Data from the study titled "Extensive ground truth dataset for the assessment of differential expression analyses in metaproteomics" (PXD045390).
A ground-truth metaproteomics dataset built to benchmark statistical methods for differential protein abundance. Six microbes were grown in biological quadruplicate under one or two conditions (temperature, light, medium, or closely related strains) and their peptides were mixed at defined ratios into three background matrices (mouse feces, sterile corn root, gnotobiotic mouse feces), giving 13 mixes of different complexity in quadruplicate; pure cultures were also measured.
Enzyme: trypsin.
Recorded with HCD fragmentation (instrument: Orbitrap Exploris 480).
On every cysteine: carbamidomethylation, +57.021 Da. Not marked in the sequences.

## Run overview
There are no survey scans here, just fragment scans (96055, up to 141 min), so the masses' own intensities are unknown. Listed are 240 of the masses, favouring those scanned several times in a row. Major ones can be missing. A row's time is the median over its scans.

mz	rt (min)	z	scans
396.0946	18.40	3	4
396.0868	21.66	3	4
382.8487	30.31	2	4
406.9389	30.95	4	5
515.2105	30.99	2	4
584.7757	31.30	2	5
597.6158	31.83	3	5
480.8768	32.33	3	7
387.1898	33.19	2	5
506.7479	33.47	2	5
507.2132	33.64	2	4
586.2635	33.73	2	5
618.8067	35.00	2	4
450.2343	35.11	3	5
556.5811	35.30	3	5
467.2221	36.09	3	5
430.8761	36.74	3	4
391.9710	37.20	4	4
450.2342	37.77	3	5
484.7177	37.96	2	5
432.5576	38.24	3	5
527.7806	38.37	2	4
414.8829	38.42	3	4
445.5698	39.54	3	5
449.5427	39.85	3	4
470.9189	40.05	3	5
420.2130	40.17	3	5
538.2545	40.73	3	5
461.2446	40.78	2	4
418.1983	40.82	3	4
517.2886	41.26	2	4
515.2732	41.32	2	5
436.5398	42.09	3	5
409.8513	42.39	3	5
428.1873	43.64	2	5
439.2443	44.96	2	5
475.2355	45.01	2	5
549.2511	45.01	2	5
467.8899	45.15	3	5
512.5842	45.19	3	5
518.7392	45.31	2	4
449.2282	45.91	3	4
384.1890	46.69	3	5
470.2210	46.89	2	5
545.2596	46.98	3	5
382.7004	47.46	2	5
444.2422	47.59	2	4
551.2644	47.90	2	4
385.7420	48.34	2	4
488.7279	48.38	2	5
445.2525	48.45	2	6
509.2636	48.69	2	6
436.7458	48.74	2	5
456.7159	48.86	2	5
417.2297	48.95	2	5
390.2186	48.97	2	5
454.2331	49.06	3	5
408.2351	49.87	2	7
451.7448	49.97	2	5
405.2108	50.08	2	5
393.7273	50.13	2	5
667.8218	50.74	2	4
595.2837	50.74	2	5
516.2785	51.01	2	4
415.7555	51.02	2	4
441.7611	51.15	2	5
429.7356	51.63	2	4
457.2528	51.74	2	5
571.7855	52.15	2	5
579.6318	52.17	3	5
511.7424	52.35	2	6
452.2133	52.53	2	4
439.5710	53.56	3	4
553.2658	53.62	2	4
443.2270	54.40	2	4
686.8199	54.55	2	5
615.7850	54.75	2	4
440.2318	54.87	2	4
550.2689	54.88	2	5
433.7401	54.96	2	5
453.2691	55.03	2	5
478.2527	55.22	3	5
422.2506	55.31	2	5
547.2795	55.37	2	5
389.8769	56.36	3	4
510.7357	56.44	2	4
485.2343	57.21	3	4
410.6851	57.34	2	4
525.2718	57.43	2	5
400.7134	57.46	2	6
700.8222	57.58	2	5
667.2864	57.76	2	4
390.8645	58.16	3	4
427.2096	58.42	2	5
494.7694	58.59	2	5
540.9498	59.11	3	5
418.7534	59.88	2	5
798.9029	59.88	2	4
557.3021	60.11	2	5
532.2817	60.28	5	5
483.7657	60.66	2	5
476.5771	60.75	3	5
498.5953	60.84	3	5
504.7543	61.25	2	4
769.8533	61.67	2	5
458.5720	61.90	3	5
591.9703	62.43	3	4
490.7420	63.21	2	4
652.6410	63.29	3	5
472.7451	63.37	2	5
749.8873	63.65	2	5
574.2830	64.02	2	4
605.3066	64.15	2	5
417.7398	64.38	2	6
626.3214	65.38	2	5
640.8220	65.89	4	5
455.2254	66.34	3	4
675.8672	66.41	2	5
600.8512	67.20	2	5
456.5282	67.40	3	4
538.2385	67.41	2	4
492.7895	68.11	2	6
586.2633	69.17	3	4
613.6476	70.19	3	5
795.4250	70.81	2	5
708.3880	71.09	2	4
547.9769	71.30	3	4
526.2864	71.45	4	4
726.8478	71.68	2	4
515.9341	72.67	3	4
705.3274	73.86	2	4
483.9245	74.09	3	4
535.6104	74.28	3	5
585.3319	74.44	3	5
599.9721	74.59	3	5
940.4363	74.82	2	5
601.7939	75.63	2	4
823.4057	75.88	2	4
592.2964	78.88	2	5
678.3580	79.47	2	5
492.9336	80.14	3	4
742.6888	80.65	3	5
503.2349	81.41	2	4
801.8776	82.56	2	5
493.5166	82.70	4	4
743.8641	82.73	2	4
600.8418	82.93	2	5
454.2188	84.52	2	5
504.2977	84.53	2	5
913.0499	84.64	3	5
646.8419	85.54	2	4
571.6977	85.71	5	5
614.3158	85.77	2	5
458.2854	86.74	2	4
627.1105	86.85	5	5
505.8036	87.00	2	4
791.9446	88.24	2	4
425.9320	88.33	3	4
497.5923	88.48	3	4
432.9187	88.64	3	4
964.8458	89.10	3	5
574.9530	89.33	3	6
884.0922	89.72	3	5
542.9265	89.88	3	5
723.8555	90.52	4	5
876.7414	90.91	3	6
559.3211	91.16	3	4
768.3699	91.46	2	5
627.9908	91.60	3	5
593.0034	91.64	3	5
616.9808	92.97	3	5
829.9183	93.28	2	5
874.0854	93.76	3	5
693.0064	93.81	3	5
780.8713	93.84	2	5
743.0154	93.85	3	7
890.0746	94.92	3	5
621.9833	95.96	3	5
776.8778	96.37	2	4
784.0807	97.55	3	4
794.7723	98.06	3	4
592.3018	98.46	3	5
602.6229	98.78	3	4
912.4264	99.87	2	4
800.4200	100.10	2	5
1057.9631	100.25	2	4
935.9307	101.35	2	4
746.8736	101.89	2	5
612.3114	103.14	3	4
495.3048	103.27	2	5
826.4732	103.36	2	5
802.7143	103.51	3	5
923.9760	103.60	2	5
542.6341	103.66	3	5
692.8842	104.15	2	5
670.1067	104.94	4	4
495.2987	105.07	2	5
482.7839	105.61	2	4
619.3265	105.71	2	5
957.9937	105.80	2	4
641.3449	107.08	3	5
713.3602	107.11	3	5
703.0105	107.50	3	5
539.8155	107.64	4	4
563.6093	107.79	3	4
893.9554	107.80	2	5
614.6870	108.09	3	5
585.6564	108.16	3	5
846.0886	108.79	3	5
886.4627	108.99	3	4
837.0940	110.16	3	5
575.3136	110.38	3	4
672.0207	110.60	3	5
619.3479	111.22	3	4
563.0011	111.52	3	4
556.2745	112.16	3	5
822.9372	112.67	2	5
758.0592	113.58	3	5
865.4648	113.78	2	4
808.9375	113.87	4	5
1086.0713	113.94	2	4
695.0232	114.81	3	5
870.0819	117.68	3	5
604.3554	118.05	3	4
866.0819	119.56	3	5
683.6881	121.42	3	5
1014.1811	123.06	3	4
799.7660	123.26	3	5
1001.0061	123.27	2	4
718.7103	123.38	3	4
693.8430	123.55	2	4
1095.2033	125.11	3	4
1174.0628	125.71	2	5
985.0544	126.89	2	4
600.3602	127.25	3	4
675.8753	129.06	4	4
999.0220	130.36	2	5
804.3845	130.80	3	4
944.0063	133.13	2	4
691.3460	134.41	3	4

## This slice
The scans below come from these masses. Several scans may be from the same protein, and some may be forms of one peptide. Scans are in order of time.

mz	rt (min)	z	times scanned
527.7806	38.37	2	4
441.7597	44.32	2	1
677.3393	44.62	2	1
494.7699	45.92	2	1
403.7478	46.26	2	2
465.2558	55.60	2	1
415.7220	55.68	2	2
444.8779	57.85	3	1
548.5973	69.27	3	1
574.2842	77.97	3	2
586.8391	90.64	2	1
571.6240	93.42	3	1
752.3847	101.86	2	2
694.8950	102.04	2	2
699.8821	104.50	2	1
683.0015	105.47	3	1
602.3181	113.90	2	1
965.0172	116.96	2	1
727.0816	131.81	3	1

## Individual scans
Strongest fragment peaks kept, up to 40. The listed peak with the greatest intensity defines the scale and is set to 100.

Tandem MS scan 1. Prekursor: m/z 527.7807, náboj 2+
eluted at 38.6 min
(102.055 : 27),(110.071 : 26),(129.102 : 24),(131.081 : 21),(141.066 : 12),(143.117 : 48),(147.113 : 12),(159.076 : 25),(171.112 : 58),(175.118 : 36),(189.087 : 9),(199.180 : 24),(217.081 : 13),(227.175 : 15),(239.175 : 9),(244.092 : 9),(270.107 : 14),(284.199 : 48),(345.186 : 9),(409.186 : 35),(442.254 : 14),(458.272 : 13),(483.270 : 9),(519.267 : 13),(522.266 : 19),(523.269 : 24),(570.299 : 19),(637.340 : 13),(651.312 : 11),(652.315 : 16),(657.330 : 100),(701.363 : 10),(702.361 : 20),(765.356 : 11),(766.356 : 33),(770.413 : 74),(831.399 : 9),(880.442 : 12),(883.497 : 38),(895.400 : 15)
Top candidate: no reliable match

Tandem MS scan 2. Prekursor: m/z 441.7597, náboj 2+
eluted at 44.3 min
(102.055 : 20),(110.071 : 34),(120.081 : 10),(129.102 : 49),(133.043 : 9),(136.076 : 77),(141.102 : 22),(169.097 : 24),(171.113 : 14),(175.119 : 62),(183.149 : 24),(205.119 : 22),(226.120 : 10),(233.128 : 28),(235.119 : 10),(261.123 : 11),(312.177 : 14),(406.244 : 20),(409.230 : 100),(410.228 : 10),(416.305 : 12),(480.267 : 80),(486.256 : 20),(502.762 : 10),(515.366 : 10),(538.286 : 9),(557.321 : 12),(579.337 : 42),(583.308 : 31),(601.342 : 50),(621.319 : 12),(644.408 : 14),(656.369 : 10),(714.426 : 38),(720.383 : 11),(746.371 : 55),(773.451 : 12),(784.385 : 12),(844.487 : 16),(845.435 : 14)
Top candidate: APIGQQLR
How sure: 80%
Other candidates: something unlisted 20%
From: Tetraacyldisaccharide 4'-kinase (lpxK, Q1MKV3, Rhizobium johnstonii), if the peptide is right
Fragment ions: a2 at 141.102, b2 at 169.097, y1 at 175.119, y7++ at 406.244, y5 at 601.342, y6 at 714.426
Further peaks fit a co-eluting peptide: DKIEPYVAPHR (3+), giving y2 at 312.177, y3 at 409.230, y4 at 480.267, b4 at 486.256, y5 at 579.337, b5 at 583.308, b6 at 746.371, b7 at 845.435

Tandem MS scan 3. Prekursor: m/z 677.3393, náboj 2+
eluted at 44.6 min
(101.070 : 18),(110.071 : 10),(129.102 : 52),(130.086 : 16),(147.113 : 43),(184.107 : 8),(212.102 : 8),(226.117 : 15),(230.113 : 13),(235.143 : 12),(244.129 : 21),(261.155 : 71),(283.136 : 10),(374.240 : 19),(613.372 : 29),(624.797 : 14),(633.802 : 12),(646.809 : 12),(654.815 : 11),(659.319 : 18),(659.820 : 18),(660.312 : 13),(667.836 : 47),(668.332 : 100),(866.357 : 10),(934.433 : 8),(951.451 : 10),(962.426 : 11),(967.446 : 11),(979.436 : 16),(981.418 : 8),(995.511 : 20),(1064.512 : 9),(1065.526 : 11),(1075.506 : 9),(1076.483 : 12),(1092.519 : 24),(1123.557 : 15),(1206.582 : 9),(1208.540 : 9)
Top candidate: not identified

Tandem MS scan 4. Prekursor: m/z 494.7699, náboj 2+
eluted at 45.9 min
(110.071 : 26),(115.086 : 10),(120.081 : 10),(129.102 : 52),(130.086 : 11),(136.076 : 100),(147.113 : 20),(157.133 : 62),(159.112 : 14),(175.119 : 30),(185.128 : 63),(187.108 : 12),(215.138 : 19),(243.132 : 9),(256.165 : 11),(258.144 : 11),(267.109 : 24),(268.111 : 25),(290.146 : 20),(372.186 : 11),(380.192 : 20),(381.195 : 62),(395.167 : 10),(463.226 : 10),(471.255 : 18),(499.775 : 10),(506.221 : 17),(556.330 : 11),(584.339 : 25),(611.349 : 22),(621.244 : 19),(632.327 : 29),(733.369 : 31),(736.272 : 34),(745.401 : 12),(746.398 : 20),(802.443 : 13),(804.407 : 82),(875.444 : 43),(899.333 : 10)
Top candidate: LAATDAEAVK
How sure: 99%
Other candidates: n/a
From: Solute-binding component of ABC transporter (RL4575, Q1MAI0, Rhizobium johnstonii)
Fragment ions: y1-H2O at 129.102, y1-NH3 at 130.086, y1 at 147.113, a2 at 157.133, b2 at 185.128, b3 at 256.165, y6 at 632.327, y7 at 733.369, y8 at 804.407, y9 at 875.444
Further peaks fit a co-eluting peptide: AGKDVLYDDTDDR (3+), giving y1 at 175.119, y2 at 290.146, b4 at 372.186, b5 at 471.255, y4 at 506.221, b6 at 584.339, y5 at 621.244, y6 at 736.272, y7 at 899.333

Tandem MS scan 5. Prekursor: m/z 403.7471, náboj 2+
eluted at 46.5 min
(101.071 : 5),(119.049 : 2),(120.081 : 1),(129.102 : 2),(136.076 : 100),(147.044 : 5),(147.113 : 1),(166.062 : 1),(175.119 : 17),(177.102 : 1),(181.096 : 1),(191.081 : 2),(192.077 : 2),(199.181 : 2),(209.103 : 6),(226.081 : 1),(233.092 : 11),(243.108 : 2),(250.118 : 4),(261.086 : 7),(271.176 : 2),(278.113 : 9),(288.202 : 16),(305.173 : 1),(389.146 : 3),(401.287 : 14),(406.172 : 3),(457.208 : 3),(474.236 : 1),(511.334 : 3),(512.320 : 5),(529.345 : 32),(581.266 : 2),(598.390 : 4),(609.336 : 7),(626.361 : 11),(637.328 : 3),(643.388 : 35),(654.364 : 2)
Top candidate: GYGKLLR
How sure: 25%
Other candidates: something unlisted 75%
From: Transposase (TT_C0445, Q72KK3, Thermus thermophilus), if the peptide is right
Fragment ions: immonium Y at 136.076, y1 at 175.119, a3 at 250.118, y2-NH3 at 271.176, b3 at 278.113, y2 at 288.202, y3 at 401.287

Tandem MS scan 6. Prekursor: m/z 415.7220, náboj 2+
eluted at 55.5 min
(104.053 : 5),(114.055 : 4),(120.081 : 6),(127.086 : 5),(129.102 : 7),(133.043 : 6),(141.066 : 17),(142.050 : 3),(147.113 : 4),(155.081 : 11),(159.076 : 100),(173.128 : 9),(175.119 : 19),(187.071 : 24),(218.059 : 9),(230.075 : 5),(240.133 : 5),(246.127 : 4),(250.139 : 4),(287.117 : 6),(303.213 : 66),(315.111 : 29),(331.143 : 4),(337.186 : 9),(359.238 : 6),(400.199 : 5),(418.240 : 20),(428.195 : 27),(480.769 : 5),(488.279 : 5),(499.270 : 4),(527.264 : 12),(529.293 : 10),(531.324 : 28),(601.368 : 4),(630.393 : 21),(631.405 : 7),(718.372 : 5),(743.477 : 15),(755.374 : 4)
Top candidate: unassigned

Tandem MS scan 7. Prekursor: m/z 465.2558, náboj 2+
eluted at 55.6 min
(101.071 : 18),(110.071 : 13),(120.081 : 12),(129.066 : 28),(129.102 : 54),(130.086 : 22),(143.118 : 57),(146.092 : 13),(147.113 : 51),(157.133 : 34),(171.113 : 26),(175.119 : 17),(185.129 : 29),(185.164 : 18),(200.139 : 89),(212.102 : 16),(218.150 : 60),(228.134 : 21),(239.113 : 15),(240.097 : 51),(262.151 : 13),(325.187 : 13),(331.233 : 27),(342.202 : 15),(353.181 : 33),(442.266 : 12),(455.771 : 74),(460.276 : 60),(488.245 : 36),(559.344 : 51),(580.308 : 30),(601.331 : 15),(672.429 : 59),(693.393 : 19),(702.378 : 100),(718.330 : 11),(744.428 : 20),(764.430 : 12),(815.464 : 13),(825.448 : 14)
Top candidate: NITLPESR
How sure: 95%
Other candidates: n/a
From: Solute-binding component of ABC transporter (RL4575, Q1MAI0, Rhizobium johnstonii)
Fragment ions: y1 at 175.119, a2 at 200.139, b2 at 228.134, y2 at 262.151, b4 at 442.266, y4 at 488.245, y5 at 601.331, y6 at 702.378, y7 at 815.464
Further peaks fit a co-eluting peptide: QQLVEIAK (2+), giving y1 at 147.113, y2 at 218.150, y3 at 331.233, y4 at 460.276, y5 at 559.344, y6 at 672.429

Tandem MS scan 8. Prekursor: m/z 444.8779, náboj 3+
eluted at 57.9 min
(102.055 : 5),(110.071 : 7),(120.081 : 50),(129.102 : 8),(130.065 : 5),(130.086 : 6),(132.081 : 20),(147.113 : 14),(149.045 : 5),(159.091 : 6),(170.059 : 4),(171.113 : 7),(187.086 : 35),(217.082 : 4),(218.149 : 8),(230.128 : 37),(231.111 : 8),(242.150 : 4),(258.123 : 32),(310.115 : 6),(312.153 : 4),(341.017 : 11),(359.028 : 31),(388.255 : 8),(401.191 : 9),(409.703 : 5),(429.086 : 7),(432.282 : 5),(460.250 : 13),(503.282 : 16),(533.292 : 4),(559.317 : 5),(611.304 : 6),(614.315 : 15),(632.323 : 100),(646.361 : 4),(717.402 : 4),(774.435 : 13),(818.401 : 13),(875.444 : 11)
Top candidate: FGDHPVCAGPFK as its M+1 isotope
How sure: 60%
Other candidates: something unlisted 40%
From: Solute-binding component of ABC transporter (RL4575, Q1MAI0, Rhizobium johnstonii), if the peptide is right
Fragment ions: immonium H at 110.071, immonium F at 120.081, y1-H2O at 129.102, y1-NH3 at 130.086, y1 at 147.113, b2-H2O at 187.086, int(GDH) at 310.115, y8 at 875.444

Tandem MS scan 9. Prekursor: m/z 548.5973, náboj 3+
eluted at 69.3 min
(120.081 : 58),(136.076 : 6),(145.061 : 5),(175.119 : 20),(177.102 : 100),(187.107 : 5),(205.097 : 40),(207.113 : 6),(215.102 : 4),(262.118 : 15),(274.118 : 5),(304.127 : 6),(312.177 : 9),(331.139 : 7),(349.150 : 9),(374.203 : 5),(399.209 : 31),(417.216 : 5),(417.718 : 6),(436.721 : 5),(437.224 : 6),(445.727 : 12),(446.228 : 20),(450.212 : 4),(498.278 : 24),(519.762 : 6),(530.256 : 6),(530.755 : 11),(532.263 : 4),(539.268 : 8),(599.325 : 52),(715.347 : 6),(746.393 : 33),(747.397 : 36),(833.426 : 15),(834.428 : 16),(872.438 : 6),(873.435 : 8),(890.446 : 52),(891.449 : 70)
Top candidate: VDPDGNIHQFITCK
How sure: 60%
Other candidates: something unlisted 40%
From: Solute-binding component of ABC transporter (RL4575, Q1MAI0, Rhizobium johnstonii), if the peptide is right
Fragment ions: immonium F at 120.081, a2 at 187.107, b2 at 215.102, y12++ at 715.347

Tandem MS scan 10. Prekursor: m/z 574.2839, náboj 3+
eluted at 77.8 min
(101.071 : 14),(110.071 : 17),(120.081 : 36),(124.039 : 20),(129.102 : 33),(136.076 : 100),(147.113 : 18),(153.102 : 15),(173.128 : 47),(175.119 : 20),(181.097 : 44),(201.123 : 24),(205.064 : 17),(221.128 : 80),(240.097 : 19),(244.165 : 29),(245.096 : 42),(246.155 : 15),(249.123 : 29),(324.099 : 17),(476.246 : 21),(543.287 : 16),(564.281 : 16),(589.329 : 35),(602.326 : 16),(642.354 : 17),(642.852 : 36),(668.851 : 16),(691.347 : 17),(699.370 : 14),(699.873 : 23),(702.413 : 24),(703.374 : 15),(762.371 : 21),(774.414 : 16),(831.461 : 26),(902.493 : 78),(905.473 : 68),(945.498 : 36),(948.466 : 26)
Top candidate: YCNPEVDKLLNEAR
How sure: 75%
Other candidates: something unlisted 25%
From: Solute-binding component of ABC transporter (RL4575, Q1MAI0, Rhizobium johnstonii), if the peptide is right
Fragment ions: immonium Y at 136.076, y1 at 175.119, y2 at 246.155, b2 at 324.099, y5 at 602.326, y11++ at 642.354, y12++ at 699.370, y12++ isotope at 699.873

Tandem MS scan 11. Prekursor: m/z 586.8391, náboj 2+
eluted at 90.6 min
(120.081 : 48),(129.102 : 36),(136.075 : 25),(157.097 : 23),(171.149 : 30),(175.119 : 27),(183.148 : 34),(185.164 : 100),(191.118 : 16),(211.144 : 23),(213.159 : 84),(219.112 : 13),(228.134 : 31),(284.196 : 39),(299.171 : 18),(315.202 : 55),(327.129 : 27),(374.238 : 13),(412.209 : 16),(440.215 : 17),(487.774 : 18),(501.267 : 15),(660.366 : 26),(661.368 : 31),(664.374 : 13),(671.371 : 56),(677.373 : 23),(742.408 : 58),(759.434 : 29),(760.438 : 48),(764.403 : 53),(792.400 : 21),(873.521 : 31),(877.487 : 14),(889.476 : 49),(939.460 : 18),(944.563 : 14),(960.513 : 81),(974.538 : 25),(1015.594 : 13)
Top candidate: VLAFAGIADPAK
How sure: 99%
Other candidates: n/a
From: Tetraacyldisaccharide 4'-kinase (lpxK, Q1MKV3, Rhizobium johnstonii)
Fragment ions: immonium F at 120.081, y1-H2O at 129.102, a2 at 185.164, int(AF-CO) at 191.118, b2 at 213.159, int(AF) at 219.112, b3 at 284.196, y3 at 315.202, y5 at 501.267, y7 at 671.371, y8 at 742.408, y9 at 889.476, y10 at 960.513
Further peaks fit a co-eluting peptide: GVAALVTDGVIR (2+), giving b2 at 157.097, y1 at 175.119, b3 at 228.134, b4 at 299.171, y6 at 660.366, y7 at 759.434

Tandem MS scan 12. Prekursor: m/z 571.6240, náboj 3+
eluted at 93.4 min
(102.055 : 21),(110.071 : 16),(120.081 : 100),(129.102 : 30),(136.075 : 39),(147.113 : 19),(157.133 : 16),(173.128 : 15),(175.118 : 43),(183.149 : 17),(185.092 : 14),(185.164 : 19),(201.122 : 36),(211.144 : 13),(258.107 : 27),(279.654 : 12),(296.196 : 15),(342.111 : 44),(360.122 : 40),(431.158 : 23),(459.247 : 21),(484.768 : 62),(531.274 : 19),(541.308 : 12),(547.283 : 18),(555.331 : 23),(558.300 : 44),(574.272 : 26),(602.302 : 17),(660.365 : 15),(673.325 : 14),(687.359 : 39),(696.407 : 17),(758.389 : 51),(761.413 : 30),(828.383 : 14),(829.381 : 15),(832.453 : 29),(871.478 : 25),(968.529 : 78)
Top candidate: IGLQDDADVLDPAQSR
How sure: 75%
Other candidates: something unlisted 25%
From: Solute-binding component of ABC transporter (RL4575, Q1MAI0, Rhizobium johnstonii), if the peptide is right
Fragment ions: y1 at 175.118, y5++ at 279.654, y5 at 558.300, y6 at 673.325, b8 at 828.383, b8 isotope at 829.381

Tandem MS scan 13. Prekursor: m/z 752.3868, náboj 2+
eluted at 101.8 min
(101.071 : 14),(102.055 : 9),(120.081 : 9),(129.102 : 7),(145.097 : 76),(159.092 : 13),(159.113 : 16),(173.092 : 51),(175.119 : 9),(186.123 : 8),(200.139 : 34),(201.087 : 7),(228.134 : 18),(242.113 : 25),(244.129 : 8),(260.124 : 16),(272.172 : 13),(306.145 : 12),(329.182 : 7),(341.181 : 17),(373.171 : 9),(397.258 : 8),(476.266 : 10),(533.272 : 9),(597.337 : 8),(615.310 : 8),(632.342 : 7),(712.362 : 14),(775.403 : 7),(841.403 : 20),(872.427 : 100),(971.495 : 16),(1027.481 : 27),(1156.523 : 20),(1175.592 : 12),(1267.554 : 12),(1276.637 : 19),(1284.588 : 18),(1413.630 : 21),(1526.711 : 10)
Top candidate: NITGFVPSPDGMIR
How sure: 90%
Other candidates: n/a
From: Solute-binding component of ABC transporter (RL4575, Q1MAI0, Rhizobium johnstonii)
Fragment ions: immonium F at 120.081, y1 at 175.119, a2 at 200.139, b2 at 228.134, int(TGF) at 306.145, b3 at 329.182, y4 at 476.266, b5 at 533.272, b6-NH3 at 615.310, b6 at 632.342, b7-NH3 at 712.362, y8 at 872.427, y9 at 971.495, y11 at 1175.592, y12 at 1276.637
Further peaks fit a co-eluting peptide: TASVTAAELEQEWEDEAHLK (3+), giving b2 at 173.092, b3 at 260.124, y3 at 397.258, y5 at 597.337, y7 at 841.403, y8 at 1027.481, y9 at 1156.523, y10 at 1284.588, y11 at 1413.630, y12 at 1526.711

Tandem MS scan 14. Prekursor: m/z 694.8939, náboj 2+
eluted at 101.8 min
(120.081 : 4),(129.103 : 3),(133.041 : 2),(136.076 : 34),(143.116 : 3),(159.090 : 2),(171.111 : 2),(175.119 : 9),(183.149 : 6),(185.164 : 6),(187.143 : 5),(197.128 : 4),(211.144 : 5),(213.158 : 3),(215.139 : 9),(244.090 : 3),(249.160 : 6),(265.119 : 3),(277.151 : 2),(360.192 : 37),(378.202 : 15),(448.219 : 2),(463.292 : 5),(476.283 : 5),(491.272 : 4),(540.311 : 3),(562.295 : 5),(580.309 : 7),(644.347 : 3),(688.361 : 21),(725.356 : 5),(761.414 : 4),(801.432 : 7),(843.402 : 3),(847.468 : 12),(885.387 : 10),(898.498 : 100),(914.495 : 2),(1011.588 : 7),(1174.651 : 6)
Top candidate: LTYLPIPDTTVR
How sure: 99%
Other candidates: n/a
From: Solute-binding component of ABC transporter (RL4575, Q1MAI0, Rhizobium johnstonii)
Fragment ions: immonium Y at 136.076, y1 at 175.119, int(LP-CO) at 183.149, a2 at 187.143, b2-H2O at 197.128, int(LP) at 211.144, b2 at 215.139, int(TY) at 265.119, b3-H2O at 360.192, b3 at 378.202, y4 at 476.283, y6 at 688.361, y8 at 898.498, y9 at 1011.588, y10 at 1174.651

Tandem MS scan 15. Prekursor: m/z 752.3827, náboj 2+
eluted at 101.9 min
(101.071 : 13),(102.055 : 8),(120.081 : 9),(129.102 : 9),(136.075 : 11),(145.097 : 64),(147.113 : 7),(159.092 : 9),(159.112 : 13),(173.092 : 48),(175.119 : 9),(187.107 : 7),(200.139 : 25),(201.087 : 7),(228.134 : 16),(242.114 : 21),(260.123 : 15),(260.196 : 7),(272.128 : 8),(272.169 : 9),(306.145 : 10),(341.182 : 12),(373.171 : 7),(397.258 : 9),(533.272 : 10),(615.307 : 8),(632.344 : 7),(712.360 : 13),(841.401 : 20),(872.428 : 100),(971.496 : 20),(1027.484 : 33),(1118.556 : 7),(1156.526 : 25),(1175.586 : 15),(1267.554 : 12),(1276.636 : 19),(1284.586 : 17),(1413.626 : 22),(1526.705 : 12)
Same precursor as scan 13 and at about the same time. Shared peaks include that scan's b2, b5, b6, y1, y8, y9, y11 and y12.
Top candidate: NITGFVPSPDGMIR
How sure: 90%
Other candidates: n/a
From: Solute-binding component of ABC transporter (RL4575, Q1MAI0, Rhizobium johnstonii)
Fragment ions: immonium F at 120.081, y1 at 175.119, a2 at 200.139, b2 at 228.134, int(TGF) at 306.145, b5 at 533.272, b6-NH3 at 615.307, b6 at 632.344, b7-NH3 at 712.360, y8 at 872.428, y9 at 971.496, y10 at 1118.556, y11 at 1175.586, y12 at 1276.636
Further peaks fit a co-eluting peptide: TASVTAAELEQEWEDEAHLK (3+), giving y1 at 147.113, b2 at 173.092, b3 at 260.123, y2 at 260.196, y3 at 397.258, y7 at 841.401, y8 at 1027.484, y9 at 1156.526, y10 at 1284.586, y11 at 1413.626, y12 at 1526.705

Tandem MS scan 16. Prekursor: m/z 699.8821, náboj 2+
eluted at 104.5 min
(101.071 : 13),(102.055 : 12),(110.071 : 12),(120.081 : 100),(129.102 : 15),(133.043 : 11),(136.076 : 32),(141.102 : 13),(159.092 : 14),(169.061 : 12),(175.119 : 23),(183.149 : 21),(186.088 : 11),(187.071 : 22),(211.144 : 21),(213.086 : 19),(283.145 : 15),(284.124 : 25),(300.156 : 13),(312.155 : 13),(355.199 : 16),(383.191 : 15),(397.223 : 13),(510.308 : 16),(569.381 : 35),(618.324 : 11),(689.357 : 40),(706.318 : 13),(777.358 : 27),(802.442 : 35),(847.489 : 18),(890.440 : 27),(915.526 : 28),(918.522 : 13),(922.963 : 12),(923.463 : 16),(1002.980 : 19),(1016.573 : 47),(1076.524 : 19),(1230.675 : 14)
Top candidate: APDVTLLAQLSDR
How sure: 99%
Other candidates: n/a
From: Solute-binding component of ABC transporter (RL4575, Q1MAI0, Rhizobium johnstonii)
Fragment ions: immonium Q at 101.071, a2 at 141.102, y1 at 175.119, b3 at 284.124, int(PDV) at 312.155, a4 at 355.199, b4 at 383.191, y5 at 618.324, y6 at 689.357, y7 at 802.442, y8 at 915.526, y9 at 1016.573, y11 at 1230.675
Further peaks fit a co-eluting peptide: IPLWLADTPM(+15.99)AR (2+), giving b2 at 211.144, b4 at 510.308, y6 at 706.318, y7 at 777.358, y8 at 890.440, y9 at 1076.524

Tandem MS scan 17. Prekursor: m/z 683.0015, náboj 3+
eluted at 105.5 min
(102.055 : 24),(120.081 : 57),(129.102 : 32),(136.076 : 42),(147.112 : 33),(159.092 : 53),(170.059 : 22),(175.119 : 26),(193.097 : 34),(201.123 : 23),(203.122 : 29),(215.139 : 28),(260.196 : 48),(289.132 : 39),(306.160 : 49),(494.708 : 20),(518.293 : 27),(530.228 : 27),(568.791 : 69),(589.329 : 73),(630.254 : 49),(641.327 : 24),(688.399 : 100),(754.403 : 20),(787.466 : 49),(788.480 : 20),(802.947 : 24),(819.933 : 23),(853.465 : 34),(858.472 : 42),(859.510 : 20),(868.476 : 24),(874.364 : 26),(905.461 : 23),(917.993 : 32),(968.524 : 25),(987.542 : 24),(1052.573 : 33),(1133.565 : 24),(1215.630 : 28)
Top candidate: FHDETPFNAEAVVATIER as its M+1 isotope
How sure: 99%
Other candidates: n/a
From: Solute-binding component of ABC transporter (RL4575, Q1MAI0, Rhizobium johnstonii)
Fragment ions: immonium E at 102.055, immonium F at 120.081, y1 at 175.119, b8++ at 494.708, y4 at 518.293, b9++ at 530.228, y5 at 589.329, b5 at 630.254, y6 at 688.399, y7 at 787.466, b7 at 874.364, y9 at 987.542

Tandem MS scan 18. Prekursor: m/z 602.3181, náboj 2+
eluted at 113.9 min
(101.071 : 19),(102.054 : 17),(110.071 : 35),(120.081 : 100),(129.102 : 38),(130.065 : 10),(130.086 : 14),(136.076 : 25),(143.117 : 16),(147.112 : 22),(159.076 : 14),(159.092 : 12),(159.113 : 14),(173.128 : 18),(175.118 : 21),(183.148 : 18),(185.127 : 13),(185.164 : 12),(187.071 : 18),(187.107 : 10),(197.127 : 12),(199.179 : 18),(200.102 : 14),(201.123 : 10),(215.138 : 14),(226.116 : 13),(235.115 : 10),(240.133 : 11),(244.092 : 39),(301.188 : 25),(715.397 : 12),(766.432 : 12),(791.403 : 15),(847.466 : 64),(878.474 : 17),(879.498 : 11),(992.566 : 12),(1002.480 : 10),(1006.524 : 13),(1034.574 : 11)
Top candidate: no peptide assigned

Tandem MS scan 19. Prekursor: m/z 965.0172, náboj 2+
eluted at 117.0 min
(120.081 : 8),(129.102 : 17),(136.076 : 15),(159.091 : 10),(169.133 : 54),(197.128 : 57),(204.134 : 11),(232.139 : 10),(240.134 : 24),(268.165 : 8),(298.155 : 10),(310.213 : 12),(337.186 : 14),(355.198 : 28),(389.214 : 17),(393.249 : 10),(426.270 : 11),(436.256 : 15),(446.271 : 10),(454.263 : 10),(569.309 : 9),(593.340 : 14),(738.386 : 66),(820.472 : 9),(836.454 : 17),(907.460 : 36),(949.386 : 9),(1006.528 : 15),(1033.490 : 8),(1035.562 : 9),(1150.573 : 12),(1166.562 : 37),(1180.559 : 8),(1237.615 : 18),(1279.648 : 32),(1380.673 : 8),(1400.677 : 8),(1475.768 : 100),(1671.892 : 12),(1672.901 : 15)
Top candidate: ASVPVPVICVGNFTVGGAGK
How sure: 90%
Other candidates: n/a
From: Tetraacyldisaccharide 4'-kinase (lpxK, Q1MKV3, Rhizobium johnstonii)
Fragment ions: immonium F at 120.081, y1-H2O at 129.102, int(VP-CO) at 169.133, int(VP) at 197.128, y2 at 204.134, b3-H2O at 240.134, int(PVI) at 310.213, b4-H2O at 337.186, b4 at 355.198, y5 at 389.214, int(VPVP) at 393.249, a5 at 426.270, b5-H2O at 436.256, b5 at 454.263, int(PVICV) at 569.309, y15++ at 738.386, y17++ at 836.454, y10 at 907.460, y11 at 1006.528, y12 at 1166.562, y13 at 1279.648, y15 at 1475.768, y17 at 1671.892, y17 isotope at 1672.901

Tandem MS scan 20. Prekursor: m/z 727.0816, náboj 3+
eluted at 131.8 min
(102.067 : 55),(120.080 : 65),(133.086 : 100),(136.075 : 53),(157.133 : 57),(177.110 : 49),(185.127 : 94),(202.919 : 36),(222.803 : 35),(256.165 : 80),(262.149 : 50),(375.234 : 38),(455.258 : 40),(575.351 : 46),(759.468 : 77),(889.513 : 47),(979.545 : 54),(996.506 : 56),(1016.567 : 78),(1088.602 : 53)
Top candidate: AIAVGDEPLLLAQEALTVISR
How sure: 90%
Other candidates: n/a
From: Tetraacyldisaccharide 4'-kinase (lpxK, Q1MKV3, Rhizobium johnstonii)
Fragment ions: a2 at 157.133, b2 at 185.127, b3 at 256.165, y2 at 262.149, y3 at 375.234, y5 at 575.351, y7 at 759.468, b10 at 979.545, y9 at 1016.567

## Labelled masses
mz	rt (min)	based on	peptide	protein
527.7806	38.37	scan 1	unassigned	-
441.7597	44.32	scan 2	APIGQQLR (uncertain)	lpxK, if the peptide is right
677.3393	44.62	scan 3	unassigned	-
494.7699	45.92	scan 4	LAATDAEAVK	Solute-binding component of ABC transporter (Q1MAI0)
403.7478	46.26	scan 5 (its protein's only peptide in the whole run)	GYGKLLR (only a guess)	Transposase (Q72KK3), if the peptide is right (rests on one peptide)
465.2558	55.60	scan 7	NITLPESR	Solute-binding component of ABC transporter (Q1MAI0)
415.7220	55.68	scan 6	unassigned	-
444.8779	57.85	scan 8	FGDHPVCAGPFK as its M+1 isotope (uncertain)	Solute-binding component of ABC transporter (Q1MAI0), if the peptide is right
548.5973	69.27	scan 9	VDPDGNIHQFITCK (uncertain)	Solute-binding component of ABC transporter (Q1MAI0), if the peptide is right
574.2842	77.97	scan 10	YCNPEVDKLLNEAR (uncertain)	Solute-binding component of ABC transporter (Q1MAI0), if the peptide is right
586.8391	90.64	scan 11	VLAFAGIADPAK	lpxK
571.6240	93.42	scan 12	IGLQDDADVLDPAQSR (uncertain)	Solute-binding component of ABC transporter (Q1MAI0), if the peptide is right
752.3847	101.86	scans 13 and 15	NITGFVPSPDGMIR	Solute-binding component of ABC transporter (Q1MAI0)
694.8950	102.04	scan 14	LTYLPIPDTTVR	Solute-binding component of ABC transporter (Q1MAI0)
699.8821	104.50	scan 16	APDVTLLAQLSDR	Solute-binding component of ABC transporter (Q1MAI0)
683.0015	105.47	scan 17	FHDETPFNAEAVVATIER as its M+1 isotope	Solute-binding component of ABC transporter (Q1MAI0)
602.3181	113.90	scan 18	unassigned	-
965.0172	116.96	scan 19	ASVPVPVICVGNFTVGGAGK	lpxK
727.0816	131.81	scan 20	AIAVGDEPLLLAQEALTVISR	lpxK

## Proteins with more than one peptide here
- Scans 4, 7, 13, 14, 15, 16 and 17: 6 peptides of Solute-binding component of ABC transporter (RL4575, Q1MAI0, Rhizobium johnstonii). These scans cover residues 93-118, 143-155, 212-223, 238-247 and 481-494 of its 502 residues. Scans 8, 9, 10 and 12 may belong here too.
- Scans 11, 19 and 20: 3 peptides of Tetraacyldisaccharide 4'-kinase (lpxK, Q1MKV3, Rhizobium johnstonii). These scans cover residues 41-60, 102-122 and 231-242 of its 357 residues. Scan 2 may belong here too.